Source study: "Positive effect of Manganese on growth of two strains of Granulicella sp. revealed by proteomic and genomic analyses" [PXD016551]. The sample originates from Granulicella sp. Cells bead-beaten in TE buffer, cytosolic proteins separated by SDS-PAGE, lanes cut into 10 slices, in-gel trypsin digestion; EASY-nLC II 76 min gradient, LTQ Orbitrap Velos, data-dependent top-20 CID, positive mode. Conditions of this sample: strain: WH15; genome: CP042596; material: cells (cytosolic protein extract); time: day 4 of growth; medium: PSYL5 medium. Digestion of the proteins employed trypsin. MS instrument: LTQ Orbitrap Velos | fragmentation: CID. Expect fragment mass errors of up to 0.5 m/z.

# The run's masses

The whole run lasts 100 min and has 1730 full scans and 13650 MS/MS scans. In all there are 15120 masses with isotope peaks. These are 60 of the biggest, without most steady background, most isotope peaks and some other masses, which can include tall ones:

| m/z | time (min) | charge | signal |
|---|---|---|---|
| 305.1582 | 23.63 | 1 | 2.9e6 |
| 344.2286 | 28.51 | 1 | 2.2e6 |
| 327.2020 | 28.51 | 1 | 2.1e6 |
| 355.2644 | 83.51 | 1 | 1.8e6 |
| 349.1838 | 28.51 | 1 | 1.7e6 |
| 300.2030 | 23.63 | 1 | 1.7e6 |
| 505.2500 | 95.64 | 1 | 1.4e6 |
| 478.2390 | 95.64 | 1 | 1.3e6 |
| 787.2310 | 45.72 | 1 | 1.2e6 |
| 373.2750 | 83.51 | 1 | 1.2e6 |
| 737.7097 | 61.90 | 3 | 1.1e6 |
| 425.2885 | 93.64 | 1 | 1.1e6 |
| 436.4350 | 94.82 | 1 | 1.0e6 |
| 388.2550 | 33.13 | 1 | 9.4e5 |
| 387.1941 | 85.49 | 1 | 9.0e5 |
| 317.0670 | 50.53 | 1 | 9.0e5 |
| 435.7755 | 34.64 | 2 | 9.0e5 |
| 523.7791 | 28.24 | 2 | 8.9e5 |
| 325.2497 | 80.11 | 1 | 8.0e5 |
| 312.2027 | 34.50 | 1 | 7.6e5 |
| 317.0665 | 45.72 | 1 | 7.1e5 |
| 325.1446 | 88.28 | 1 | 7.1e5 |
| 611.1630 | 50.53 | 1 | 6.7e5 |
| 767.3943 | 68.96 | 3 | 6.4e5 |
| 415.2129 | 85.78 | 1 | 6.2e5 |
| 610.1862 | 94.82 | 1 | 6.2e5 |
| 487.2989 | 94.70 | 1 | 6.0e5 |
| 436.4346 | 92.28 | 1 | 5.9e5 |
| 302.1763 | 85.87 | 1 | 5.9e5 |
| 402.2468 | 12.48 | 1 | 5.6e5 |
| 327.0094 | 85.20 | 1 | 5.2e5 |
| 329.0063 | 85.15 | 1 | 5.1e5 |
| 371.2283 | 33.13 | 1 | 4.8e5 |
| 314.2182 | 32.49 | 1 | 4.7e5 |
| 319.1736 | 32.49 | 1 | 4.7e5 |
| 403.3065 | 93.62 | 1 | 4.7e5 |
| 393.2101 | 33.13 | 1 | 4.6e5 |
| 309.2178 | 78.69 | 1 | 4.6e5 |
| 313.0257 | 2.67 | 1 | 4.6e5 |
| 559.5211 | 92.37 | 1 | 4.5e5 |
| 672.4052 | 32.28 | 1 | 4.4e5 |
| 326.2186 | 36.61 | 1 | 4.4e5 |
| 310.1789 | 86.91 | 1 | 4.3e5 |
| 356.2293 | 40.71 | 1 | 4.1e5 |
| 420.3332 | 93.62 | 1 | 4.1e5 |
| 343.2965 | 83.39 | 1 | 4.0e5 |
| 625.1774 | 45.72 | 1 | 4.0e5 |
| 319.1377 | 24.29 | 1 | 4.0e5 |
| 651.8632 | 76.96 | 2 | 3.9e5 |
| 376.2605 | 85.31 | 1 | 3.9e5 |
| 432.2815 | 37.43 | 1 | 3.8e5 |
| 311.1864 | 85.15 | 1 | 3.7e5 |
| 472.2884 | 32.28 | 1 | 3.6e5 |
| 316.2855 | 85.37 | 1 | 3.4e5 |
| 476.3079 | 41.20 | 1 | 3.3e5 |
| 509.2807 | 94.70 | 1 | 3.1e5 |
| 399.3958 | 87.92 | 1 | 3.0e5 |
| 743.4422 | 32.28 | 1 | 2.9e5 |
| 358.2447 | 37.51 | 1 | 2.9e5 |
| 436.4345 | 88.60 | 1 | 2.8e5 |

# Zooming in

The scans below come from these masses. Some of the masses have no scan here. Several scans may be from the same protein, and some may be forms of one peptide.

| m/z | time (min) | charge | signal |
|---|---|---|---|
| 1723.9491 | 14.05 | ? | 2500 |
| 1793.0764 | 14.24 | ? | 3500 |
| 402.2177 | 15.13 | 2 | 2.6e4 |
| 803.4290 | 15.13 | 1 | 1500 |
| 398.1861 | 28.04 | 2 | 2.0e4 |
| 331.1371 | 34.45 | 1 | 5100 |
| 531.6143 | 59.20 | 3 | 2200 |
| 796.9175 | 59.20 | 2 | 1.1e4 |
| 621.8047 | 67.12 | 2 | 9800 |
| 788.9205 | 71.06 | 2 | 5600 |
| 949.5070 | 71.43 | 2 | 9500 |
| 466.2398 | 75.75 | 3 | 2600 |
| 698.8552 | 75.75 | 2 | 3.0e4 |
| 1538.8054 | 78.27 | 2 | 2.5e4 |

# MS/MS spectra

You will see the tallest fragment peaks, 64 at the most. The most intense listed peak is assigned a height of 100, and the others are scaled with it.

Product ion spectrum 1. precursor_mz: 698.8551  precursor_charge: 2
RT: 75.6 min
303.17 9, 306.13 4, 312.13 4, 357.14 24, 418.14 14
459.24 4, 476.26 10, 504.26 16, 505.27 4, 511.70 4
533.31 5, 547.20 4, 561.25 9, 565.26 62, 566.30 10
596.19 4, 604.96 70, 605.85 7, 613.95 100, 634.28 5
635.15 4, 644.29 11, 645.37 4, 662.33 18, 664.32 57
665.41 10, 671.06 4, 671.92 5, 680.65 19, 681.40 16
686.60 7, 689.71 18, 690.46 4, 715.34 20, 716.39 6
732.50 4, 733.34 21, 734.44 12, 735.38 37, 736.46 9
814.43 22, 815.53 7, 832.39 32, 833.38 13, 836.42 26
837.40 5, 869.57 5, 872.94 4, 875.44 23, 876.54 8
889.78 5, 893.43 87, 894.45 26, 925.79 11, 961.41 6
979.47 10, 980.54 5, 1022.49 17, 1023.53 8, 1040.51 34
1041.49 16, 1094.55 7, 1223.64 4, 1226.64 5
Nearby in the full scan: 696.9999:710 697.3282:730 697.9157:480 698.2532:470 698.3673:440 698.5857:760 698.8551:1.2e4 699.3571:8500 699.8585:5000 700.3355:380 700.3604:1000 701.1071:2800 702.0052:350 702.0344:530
Call: GIWFGTAVFDGAR 99%
Ions assigned: 303.17 -> y3 | 418.14 -> y4 | 565.26 -> y5 | 664.32 -> y6 | 735.38 -> y7 | 836.42 -> y8 | 893.43 -> y9 | 1040.51 -> y10 | 1226.64 -> y11 | 613.95 -> y11 2+ | 357.14 -> b3 | 504.26 -> b4 | 561.25 -> b5 | 662.33 -> b6 | 733.34 -> b7 | 832.39 -> b8 | 979.47 -> b9 | 1094.55 -> b10 | 547.20 -> y5-H2O | 875.44 -> y9-H2O | 1022.49 -> y10-H2O | 604.96 -> y11-H2O 2+ | 644.29 -> b6-H2O | 715.34 -> b7-H2O | 814.43 -> b8-H2O | 961.41 -> b9-H2O | 476.26 -> a4 | 533.31 -> a5 | 634.28 -> a6 | 689.71 -> parent-H2O 2+ | 505.27 -> b4 13C | 566.30 -> y5 13C | 645.37 -> b6-H2O 13C | 665.41 -> y6 13C | 716.39 -> b7-H2O 13C | 734.44 -> b7 13C | 736.46 -> y7 13C | 815.53 -> b8-H2O 13C | 833.38 -> b8 13C | 837.40 -> y8 13C | 876.54 -> y9-H2O 13C | 894.45 -> y9 13C | 980.54 -> b9 13C | 1023.53 -> y10-H2O 13C | 1041.49 -> y10 13C

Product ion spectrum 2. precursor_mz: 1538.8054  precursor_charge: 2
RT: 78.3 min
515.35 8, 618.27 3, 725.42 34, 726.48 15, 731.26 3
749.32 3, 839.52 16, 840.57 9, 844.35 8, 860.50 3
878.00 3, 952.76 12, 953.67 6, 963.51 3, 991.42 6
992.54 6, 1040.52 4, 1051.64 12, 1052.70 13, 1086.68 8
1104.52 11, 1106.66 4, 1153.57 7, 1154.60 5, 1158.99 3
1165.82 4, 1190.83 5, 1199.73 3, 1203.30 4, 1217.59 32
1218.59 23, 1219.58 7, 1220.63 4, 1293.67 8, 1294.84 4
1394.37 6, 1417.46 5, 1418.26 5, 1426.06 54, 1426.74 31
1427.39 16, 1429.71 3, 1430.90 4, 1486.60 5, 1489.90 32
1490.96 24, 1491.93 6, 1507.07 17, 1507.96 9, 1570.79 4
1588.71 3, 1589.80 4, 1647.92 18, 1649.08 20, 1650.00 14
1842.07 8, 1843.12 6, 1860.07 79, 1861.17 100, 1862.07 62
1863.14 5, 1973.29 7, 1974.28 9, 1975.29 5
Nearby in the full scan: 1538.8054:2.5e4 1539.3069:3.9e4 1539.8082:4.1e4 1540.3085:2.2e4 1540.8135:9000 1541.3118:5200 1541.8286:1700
Call: ILPEEDM(+15.99)PYLPDGTPVEIVLNPLGVPSR 99%
Ions assigned: 515.35 -> y5 | 725.42 -> y7 | 839.52 -> y8 | 952.76 -> y9 | 1051.64 -> y10 | 1293.67 -> y12 | 1489.90 -> y14 | 1647.92 -> y16 | 1860.07 -> y18 | 1190.83 -> y22 2+ | 1426.06 -> y26 2+ | 844.35 -> b7 | 1104.52 -> b9 | 1217.59 -> b10 | 1429.71 -> b12 | 1486.60 -> b13 | 1842.07 -> y18-H2O | 1199.73 -> b10-H2O | 726.48 -> y7 13C | 840.57 -> y8 13C | 953.67 -> y9 13C | 1218.59 -> b10 13C | 1294.84 -> y12 13C | 1490.96 -> y14 13C | 1649.08 -> y16 13C | 1843.12 -> y18-H2O 13C | 1861.17 -> y18 13C

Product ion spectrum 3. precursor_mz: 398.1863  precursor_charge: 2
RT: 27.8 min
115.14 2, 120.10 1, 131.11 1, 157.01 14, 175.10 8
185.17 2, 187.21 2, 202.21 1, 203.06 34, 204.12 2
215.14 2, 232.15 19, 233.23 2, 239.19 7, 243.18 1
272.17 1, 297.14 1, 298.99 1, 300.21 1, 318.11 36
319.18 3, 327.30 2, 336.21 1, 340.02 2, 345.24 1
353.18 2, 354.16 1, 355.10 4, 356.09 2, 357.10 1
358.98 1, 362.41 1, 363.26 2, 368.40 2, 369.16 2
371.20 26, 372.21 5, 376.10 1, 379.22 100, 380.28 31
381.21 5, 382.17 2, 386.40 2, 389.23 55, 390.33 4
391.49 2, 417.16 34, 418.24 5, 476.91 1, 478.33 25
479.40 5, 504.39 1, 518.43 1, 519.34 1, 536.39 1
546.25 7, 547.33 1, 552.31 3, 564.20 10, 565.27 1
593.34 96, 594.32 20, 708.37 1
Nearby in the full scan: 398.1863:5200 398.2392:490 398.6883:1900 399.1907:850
Call: SDDVFGR 99%
Ions assigned: 232.15 -> y2 | 379.22 -> y3 | 478.33 -> y4 | 593.34 -> y5 | 203.06 -> b2 | 318.11 -> b3 | 417.16 -> b4 | 564.20 -> b5 | 157.01 -> y1-H2O | 546.25 -> b5-H2O | 389.23 -> parent-H2O 2+ | 380.28 -> y3 13C | 418.24 -> b4 13C | 479.40 -> y4 13C | 547.33 -> b5-H2O 13C | 565.27 -> b5 13C | 594.32 -> y5 13C

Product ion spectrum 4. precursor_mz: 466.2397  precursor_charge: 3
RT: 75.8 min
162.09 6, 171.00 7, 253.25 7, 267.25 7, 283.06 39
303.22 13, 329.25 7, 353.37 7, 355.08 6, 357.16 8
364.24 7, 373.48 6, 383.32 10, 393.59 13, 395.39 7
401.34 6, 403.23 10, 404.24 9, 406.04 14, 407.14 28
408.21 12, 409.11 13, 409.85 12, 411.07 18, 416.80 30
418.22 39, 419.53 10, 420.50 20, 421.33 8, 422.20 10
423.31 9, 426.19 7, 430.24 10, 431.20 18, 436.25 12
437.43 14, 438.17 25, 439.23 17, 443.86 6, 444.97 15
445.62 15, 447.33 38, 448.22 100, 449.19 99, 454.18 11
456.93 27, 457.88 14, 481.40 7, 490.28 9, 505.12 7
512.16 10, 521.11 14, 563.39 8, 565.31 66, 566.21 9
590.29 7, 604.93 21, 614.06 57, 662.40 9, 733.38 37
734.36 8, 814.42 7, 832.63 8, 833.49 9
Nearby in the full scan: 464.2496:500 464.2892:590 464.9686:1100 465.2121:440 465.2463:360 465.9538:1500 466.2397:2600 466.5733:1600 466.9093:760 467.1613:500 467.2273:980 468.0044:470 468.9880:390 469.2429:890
The same neutral mass as scan 1, in a different charge state and at about the same time. Shared peaks include scan 1's b3, b6, b7, b8, y3, y4, y5 and y11 2+.
Call: GIWFGTAVFDGAR 99%
Ions assigned: 303.22 -> y3 | 418.22 -> y4 | 565.31 -> y5 | 283.06 -> y5 2+ | 447.33 -> y9 2+ | 521.11 -> y10 2+ | 614.06 -> y11 2+ | 171.00 -> b2 | 357.16 -> b3 | 662.40 -> b6 | 733.38 -> b7 | 832.63 -> b8 | 416.80 -> b8 2+ | 490.28 -> b9 2+ | 814.42 -> b8-H2O | 481.40 -> b9-H2O 2+ | 329.25 -> a3 | 566.21 -> y5 13C | 734.36 -> b7 13C

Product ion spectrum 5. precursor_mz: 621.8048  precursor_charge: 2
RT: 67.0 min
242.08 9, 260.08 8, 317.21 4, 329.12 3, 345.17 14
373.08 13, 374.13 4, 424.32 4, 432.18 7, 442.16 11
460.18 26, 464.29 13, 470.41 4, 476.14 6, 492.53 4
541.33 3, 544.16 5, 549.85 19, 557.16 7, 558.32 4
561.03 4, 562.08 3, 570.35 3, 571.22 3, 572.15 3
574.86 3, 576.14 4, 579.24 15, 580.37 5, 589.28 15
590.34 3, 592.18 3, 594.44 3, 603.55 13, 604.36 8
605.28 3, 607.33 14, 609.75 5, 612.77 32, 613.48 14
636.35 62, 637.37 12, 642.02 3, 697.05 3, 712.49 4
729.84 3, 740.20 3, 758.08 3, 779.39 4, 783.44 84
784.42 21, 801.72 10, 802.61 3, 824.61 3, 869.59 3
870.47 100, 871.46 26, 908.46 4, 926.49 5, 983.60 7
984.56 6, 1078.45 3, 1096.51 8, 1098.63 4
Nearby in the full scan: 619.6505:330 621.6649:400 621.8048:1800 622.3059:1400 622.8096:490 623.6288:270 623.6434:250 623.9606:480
Call: GSDLSFGDFGLK 99%
Ions assigned: 317.21 -> y3 | 464.29 -> y4 | 579.24 -> y5 | 636.35 -> y6 | 783.44 -> y7 | 870.47 -> y8 | 1098.63 -> y10 | 549.85 -> y10 2+ | 260.08 -> b3 | 373.08 -> b4 | 460.18 -> b5 | 607.33 -> b6 | 779.39 -> b8 | 926.49 -> b9 | 1096.51 -> b11 | 242.08 -> b3-H2O | 442.16 -> b5-H2O | 589.28 -> b6-H2O | 908.46 -> b9-H2O | 1078.45 -> b11-H2O | 345.17 -> a4 | 432.18 -> a5 | 612.77 -> parent-H2O 2+ | 374.13 -> b4 13C | 580.37 -> y5 13C | 590.34 -> b6-H2O 13C | 637.37 -> y6 13C | 784.42 -> y7 13C | 871.46 -> y8 13C

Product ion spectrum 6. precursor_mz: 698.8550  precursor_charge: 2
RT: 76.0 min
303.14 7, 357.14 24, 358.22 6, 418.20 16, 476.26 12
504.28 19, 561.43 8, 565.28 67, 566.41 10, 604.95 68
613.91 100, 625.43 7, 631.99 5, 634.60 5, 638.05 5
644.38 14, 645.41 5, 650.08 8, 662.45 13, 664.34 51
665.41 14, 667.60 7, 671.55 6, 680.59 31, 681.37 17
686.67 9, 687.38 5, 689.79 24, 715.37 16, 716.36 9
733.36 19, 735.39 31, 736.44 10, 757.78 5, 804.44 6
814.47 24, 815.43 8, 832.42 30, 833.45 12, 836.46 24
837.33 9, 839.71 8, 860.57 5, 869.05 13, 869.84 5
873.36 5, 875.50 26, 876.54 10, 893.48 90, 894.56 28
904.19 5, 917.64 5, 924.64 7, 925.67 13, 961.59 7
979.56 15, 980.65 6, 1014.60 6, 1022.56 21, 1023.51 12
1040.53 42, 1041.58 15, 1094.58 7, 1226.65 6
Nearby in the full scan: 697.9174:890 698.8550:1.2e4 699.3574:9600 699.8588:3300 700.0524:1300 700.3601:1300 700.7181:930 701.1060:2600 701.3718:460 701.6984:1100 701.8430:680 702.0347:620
Same precursor as scan 1 and at about the same time. Shared peaks include scan 1's y5, y6, y7, y8, y9, y10, y11 and y11 2+.
Call: GIWFGTAVFDGAR 99%
Ions assigned: 303.14 -> y3 | 418.20 -> y4 | 565.28 -> y5 | 664.34 -> y6 | 735.39 -> y7 | 836.46 -> y8 | 893.48 -> y9 | 1040.53 -> y10 | 1226.65 -> y11 | 613.91 -> y11 2+ | 357.14 -> b3 | 504.28 -> b4 | 561.43 -> b5 | 662.45 -> b6 | 733.36 -> b7 | 832.42 -> b8 | 979.56 -> b9 | 1094.58 -> b10 | 875.50 -> y9-H2O | 1022.56 -> y10-H2O | 604.95 -> y11-H2O 2+ | 644.38 -> b6-H2O | 715.37 -> b7-H2O | 814.47 -> b8-H2O | 961.59 -> b9-H2O | 476.26 -> a4 | 804.44 -> a8 | 689.79 -> parent-H2O 2+ | 358.22 -> b3 13C | 566.41 -> y5 13C | 645.41 -> b6-H2O 13C | 665.41 -> y6 13C | 716.36 -> b7-H2O 13C | 736.44 -> y7 13C | 815.43 -> b8-H2O 13C | 833.45 -> b8 13C | 837.33 -> y8 13C | 876.54 -> y9-H2O 13C | 894.56 -> y9 13C | 980.65 -> b9 13C | 1041.58 -> y10 13C

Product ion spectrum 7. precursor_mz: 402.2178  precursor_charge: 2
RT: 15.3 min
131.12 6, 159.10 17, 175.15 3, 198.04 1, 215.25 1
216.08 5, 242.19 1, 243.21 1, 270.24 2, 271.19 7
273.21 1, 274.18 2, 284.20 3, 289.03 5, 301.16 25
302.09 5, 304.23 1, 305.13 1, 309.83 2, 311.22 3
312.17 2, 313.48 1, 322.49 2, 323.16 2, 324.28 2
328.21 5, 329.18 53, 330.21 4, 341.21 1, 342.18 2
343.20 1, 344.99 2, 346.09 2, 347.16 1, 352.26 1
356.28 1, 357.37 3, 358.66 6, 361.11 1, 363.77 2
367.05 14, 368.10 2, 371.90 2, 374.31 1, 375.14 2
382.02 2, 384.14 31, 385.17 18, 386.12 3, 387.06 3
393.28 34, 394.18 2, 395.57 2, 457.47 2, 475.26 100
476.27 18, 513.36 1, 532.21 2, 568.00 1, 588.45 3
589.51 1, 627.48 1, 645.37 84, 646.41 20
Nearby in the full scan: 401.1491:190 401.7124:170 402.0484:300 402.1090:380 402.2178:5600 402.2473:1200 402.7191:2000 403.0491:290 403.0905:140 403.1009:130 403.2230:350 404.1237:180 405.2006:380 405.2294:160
Call: SAGLPSSGK 99%
Ions assigned: 475.26 -> y5 | 588.45 -> y6 | 645.37 -> y7 | 323.16 -> y7 2+ | 358.66 -> y8 2+ | 159.10 -> b2 | 216.08 -> b3 | 329.18 -> b4 | 311.22 -> b4-H2O | 131.12 -> a2 | 301.16 -> a4 | 393.28 -> parent-H2O 2+ | 476.27 -> y5 13C | 646.41 -> y7 13C

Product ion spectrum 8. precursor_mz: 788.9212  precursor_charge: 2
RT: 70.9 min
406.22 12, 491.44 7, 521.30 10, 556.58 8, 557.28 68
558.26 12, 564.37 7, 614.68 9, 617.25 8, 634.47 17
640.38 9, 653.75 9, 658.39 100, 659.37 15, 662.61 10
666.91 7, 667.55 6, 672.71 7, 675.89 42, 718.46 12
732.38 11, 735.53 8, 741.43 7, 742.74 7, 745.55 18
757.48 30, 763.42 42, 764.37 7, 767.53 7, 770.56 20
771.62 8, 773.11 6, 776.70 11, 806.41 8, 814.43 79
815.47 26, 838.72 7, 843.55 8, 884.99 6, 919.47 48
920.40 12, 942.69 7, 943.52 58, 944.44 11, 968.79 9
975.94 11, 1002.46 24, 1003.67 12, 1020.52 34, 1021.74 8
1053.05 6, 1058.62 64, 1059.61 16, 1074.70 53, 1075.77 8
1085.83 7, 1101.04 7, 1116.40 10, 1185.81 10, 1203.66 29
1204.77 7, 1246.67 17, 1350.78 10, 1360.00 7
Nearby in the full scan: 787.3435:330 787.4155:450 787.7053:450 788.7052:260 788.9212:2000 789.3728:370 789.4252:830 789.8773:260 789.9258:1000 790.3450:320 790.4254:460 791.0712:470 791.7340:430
Call: ILFEMEGVTPELAK 99%
Ions assigned: 557.28 -> y5 | 658.39 -> y6 | 757.48 -> y7 | 814.43 -> y8 | 943.52 -> y9 | 1074.70 -> y10 | 1203.66 -> y11 | 1350.78 -> y12 | 675.89 -> y12 2+ | 732.38 -> y13 2+ | 634.47 -> b5 | 763.42 -> b6 | 919.47 -> b8 | 1020.52 -> b9 | 1246.67 -> b11 | 640.38 -> y6-H2O | 666.91 -> y12-H2O 2+ | 1002.46 -> b9-H2O | 558.26 -> y5 13C | 659.37 -> y6 13C | 764.37 -> b6 13C | 815.47 -> y8 13C | 920.40 -> b8 13C | 944.44 -> y9 13C | 1075.77 -> y10 13C | 1204.77 -> y11 13C

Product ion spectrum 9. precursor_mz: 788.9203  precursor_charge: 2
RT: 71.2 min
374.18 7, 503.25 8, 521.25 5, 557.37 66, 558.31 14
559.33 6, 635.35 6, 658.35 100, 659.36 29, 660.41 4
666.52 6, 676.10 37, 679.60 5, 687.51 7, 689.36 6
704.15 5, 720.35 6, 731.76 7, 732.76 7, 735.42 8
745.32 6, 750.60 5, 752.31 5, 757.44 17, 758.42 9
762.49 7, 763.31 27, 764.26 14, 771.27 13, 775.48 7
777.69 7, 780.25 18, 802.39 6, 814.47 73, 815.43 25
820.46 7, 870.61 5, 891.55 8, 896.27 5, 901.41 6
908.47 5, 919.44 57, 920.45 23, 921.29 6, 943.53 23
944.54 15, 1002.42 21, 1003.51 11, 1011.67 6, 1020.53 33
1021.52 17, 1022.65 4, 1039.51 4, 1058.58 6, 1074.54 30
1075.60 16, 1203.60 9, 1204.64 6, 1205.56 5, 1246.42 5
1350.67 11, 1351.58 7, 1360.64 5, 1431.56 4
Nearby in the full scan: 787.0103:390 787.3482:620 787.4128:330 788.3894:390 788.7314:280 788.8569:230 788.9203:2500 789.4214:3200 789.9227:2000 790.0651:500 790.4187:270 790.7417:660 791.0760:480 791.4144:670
Same precursor as scan 8 and at about the same time. Recurring here: scan 8's y6, y7, y8, y9, y10, y11, y12 and y12 2+.
Call: ILFEMEGVTPELAK 99%
Ions assigned: 557.37 -> y5 | 658.35 -> y6 | 757.44 -> y7 | 814.47 -> y8 | 943.53 -> y9 | 1074.54 -> y10 | 1203.60 -> y11 | 1350.67 -> y12 | 676.10 -> y12 2+ | 374.18 -> b3 | 503.25 -> b4 | 763.31 -> b6 | 820.46 -> b7 | 919.44 -> b8 | 1020.53 -> b9 | 745.32 -> b6-H2O | 802.39 -> b7-H2O | 901.41 -> b8-H2O | 1002.42 -> b9-H2O | 735.42 -> a6 | 780.25 -> parent-H2O 2+ | 558.31 -> y5 13C | 659.36 -> y6 13C | 758.42 -> y7 13C | 764.26 -> b6 13C | 815.43 -> y8 13C | 920.45 -> b8 13C | 944.54 -> y9 13C | 1003.51 -> b9-H2O 13C | 1021.52 -> b9 13C | 1075.60 -> y10 13C | 1204.64 -> y11 13C | 1351.58 -> y12 13C

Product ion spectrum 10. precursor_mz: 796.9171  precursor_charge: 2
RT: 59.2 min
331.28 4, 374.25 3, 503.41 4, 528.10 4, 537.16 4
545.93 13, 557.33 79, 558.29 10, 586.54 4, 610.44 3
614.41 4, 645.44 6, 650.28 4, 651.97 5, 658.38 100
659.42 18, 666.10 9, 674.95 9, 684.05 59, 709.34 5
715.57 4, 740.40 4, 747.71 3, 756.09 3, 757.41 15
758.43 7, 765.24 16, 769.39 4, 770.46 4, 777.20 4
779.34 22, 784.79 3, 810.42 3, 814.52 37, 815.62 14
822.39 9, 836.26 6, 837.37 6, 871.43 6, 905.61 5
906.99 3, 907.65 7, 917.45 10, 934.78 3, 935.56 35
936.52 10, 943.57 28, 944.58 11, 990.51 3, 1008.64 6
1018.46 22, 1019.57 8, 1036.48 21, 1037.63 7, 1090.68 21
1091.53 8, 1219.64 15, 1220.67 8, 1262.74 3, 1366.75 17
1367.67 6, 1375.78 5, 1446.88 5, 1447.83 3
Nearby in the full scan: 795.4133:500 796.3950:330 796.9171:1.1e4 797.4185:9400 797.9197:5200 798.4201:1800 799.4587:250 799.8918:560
Relative to scan 8, the neutral mass is about 15.99 Da heavier. The peaks in common include that scan's y5, y6, y7, y8 and y9. Moved by the same mass: scan 8's b5 to 650.28, b6 to 779.34, b8 to 935.56, b9 to 1036.48, b11 to 1262.74.
Call: ILFEM(+15.99)EGVTPELAK 99%
Ions assigned: 331.28 -> y3 | 557.33 -> y5 | 658.38 -> y6 | 757.41 -> y7 | 814.52 -> y8 | 943.57 -> y9 | 1090.68 -> y10 | 545.93 -> y10 2+ | 1219.64 -> y11 | 610.44 -> y11 2+ | 1366.75 -> y12 | 684.05 -> y12 2+ | 374.25 -> b3 | 503.41 -> b4 | 650.28 -> b5 | 779.34 -> b6 | 935.56 -> b8 | 1036.48 -> b9 | 1262.74 -> b11 | 1375.78 -> b12 | 1446.88 -> b13 | 674.95 -> y12-H2O 2+ | 917.45 -> b8-H2O | 1018.46 -> b9-H2O | 1008.64 -> a9 | 558.29 -> y5 13C | 659.42 -> y6 13C | 758.43 -> y7 13C | 815.62 -> y8 13C | 936.52 -> b8 13C | 944.58 -> y9 13C | 1037.63 -> b9 13C | 1091.53 -> y10 13C | 1220.67 -> y11 13C | 1367.67 -> y12 13C | 1447.83 -> b13 13C

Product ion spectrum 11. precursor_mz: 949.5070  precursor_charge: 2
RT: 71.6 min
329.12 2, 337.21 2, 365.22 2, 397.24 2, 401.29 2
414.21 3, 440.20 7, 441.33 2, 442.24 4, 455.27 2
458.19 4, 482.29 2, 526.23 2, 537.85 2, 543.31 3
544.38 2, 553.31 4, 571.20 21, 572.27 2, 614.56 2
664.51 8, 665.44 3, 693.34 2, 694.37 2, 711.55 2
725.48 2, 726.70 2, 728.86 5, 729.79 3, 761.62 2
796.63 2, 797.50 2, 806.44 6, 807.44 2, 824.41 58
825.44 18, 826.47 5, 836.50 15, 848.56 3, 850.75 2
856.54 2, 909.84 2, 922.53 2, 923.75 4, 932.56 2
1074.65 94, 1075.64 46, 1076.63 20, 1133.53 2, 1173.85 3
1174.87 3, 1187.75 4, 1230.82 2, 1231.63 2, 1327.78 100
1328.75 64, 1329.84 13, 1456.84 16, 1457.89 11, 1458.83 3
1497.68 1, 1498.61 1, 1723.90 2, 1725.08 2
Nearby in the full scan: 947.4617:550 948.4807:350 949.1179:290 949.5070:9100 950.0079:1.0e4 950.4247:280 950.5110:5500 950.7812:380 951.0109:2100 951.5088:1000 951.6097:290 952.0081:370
Call: GEAAIEPGVPESFNVLIR 99%
Ions assigned: 401.29 -> y3 | 848.56 -> y7 | 1074.65 -> y9 | 1173.85 -> y10 | 1230.82 -> y11 | 1327.78 -> y12 | 664.51 -> y12 2+ | 1456.84 -> y13 | 728.86 -> y13 2+ | 329.12 -> b4 | 442.24 -> b5 | 571.20 -> b6 | 824.41 -> b9 | 1723.90 -> b17 | 553.31 -> b6-H2O | 806.44 -> b9-H2O | 414.21 -> a5 | 543.31 -> a6 | 572.27 -> b6 13C | 825.44 -> b9 13C | 1075.64 -> y9 13C | 1328.75 -> y12 13C | 1457.89 -> y13 13C | 1725.08 -> b17 13C

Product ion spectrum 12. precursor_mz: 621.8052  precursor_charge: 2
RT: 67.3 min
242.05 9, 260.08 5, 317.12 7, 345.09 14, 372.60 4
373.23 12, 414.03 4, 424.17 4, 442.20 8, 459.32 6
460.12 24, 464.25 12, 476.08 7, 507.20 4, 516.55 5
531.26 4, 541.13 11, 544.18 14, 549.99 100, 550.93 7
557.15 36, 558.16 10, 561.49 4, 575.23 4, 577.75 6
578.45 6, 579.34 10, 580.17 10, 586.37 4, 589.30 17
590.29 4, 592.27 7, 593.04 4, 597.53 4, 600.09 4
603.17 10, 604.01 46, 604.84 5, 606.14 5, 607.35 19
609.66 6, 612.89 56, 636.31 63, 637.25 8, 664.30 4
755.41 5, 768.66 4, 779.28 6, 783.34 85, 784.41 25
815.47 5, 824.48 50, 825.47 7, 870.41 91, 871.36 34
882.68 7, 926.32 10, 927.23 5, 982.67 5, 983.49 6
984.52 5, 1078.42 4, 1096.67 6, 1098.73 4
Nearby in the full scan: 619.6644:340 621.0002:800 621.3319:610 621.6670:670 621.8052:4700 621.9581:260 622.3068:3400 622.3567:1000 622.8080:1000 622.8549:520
The same precursor as scan 5 and at about the same time. Shared peaks include that scan's b9, y3, y4, y5, y6, y7, y8 and y10 2+.
Call: GSDLSFGDFGLK 99%
Ions assigned: 317.12 -> y3 | 464.25 -> y4 | 579.34 -> y5 | 636.31 -> y6 | 783.34 -> y7 | 870.41 -> y8 | 549.99 -> y10 2+ | 373.23 -> b4 | 460.12 -> b5 | 607.35 -> b6 | 664.30 -> b7 | 779.28 -> b8 | 926.32 -> b9 | 242.05 -> b3-H2O | 442.20 -> b5-H2O | 589.30 -> b6-H2O | 1078.42 -> b11-H2O | 345.09 -> a4 | 612.89 -> parent-H2O 2+ | 590.29 -> b6-H2O 13C | 637.25 -> y6 13C | 784.41 -> y7 13C | 871.36 -> y8 13C | 927.23 -> b9 13C

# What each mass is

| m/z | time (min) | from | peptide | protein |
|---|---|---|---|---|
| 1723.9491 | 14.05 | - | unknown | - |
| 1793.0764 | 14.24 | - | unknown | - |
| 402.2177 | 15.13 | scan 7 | SAGLPSSGK | rpoB |
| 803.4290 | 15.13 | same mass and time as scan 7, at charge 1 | SAGLPSSGK | rpoB |
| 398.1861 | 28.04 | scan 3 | SDDVFGR | rpoB |
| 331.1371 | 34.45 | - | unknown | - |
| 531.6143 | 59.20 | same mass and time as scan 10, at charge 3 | ILFEM(+15.99)EGVTPELAK | rplP |
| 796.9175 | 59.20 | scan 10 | ILFEM(+15.99)EGVTPELAK | rplP |
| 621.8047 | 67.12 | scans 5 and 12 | GSDLSFGDFGLK | rplP |
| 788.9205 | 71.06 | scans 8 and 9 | ILFEMEGVTPELAK | rplP |
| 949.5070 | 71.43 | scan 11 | GEAAIEPGVPESFNVLIR | rpoB |
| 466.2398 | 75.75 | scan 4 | GIWFGTAVFDGAR | rpoB |
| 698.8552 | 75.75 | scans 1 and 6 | GIWFGTAVFDGAR | rpoB |
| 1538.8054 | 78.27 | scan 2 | ILPEEDM(+15.99)PYLPDGTPVEIVLNPLGVPSR | rpoB |

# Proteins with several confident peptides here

- Scans 1, 2, 3, 4, 6, 7 and 11: 5 peptides of DNA-directed RNA polymerase subunit beta (rpoB, A0A4Q0T5U3, Granulicella sibirica). These scans cover residues 1215-1242, 1312-1324, 1334-1342, 1428-1434 and 1444-1461 of its 1490 residues.
- Scans 5, 8, 9, 10 and 12: 2 peptides of Large ribosomal subunit protein uL16 (rplP, A0A4Q0SVK7, Granulicella sibirica). These scans cover residues 24-35 and 102-115 of its 146 residues.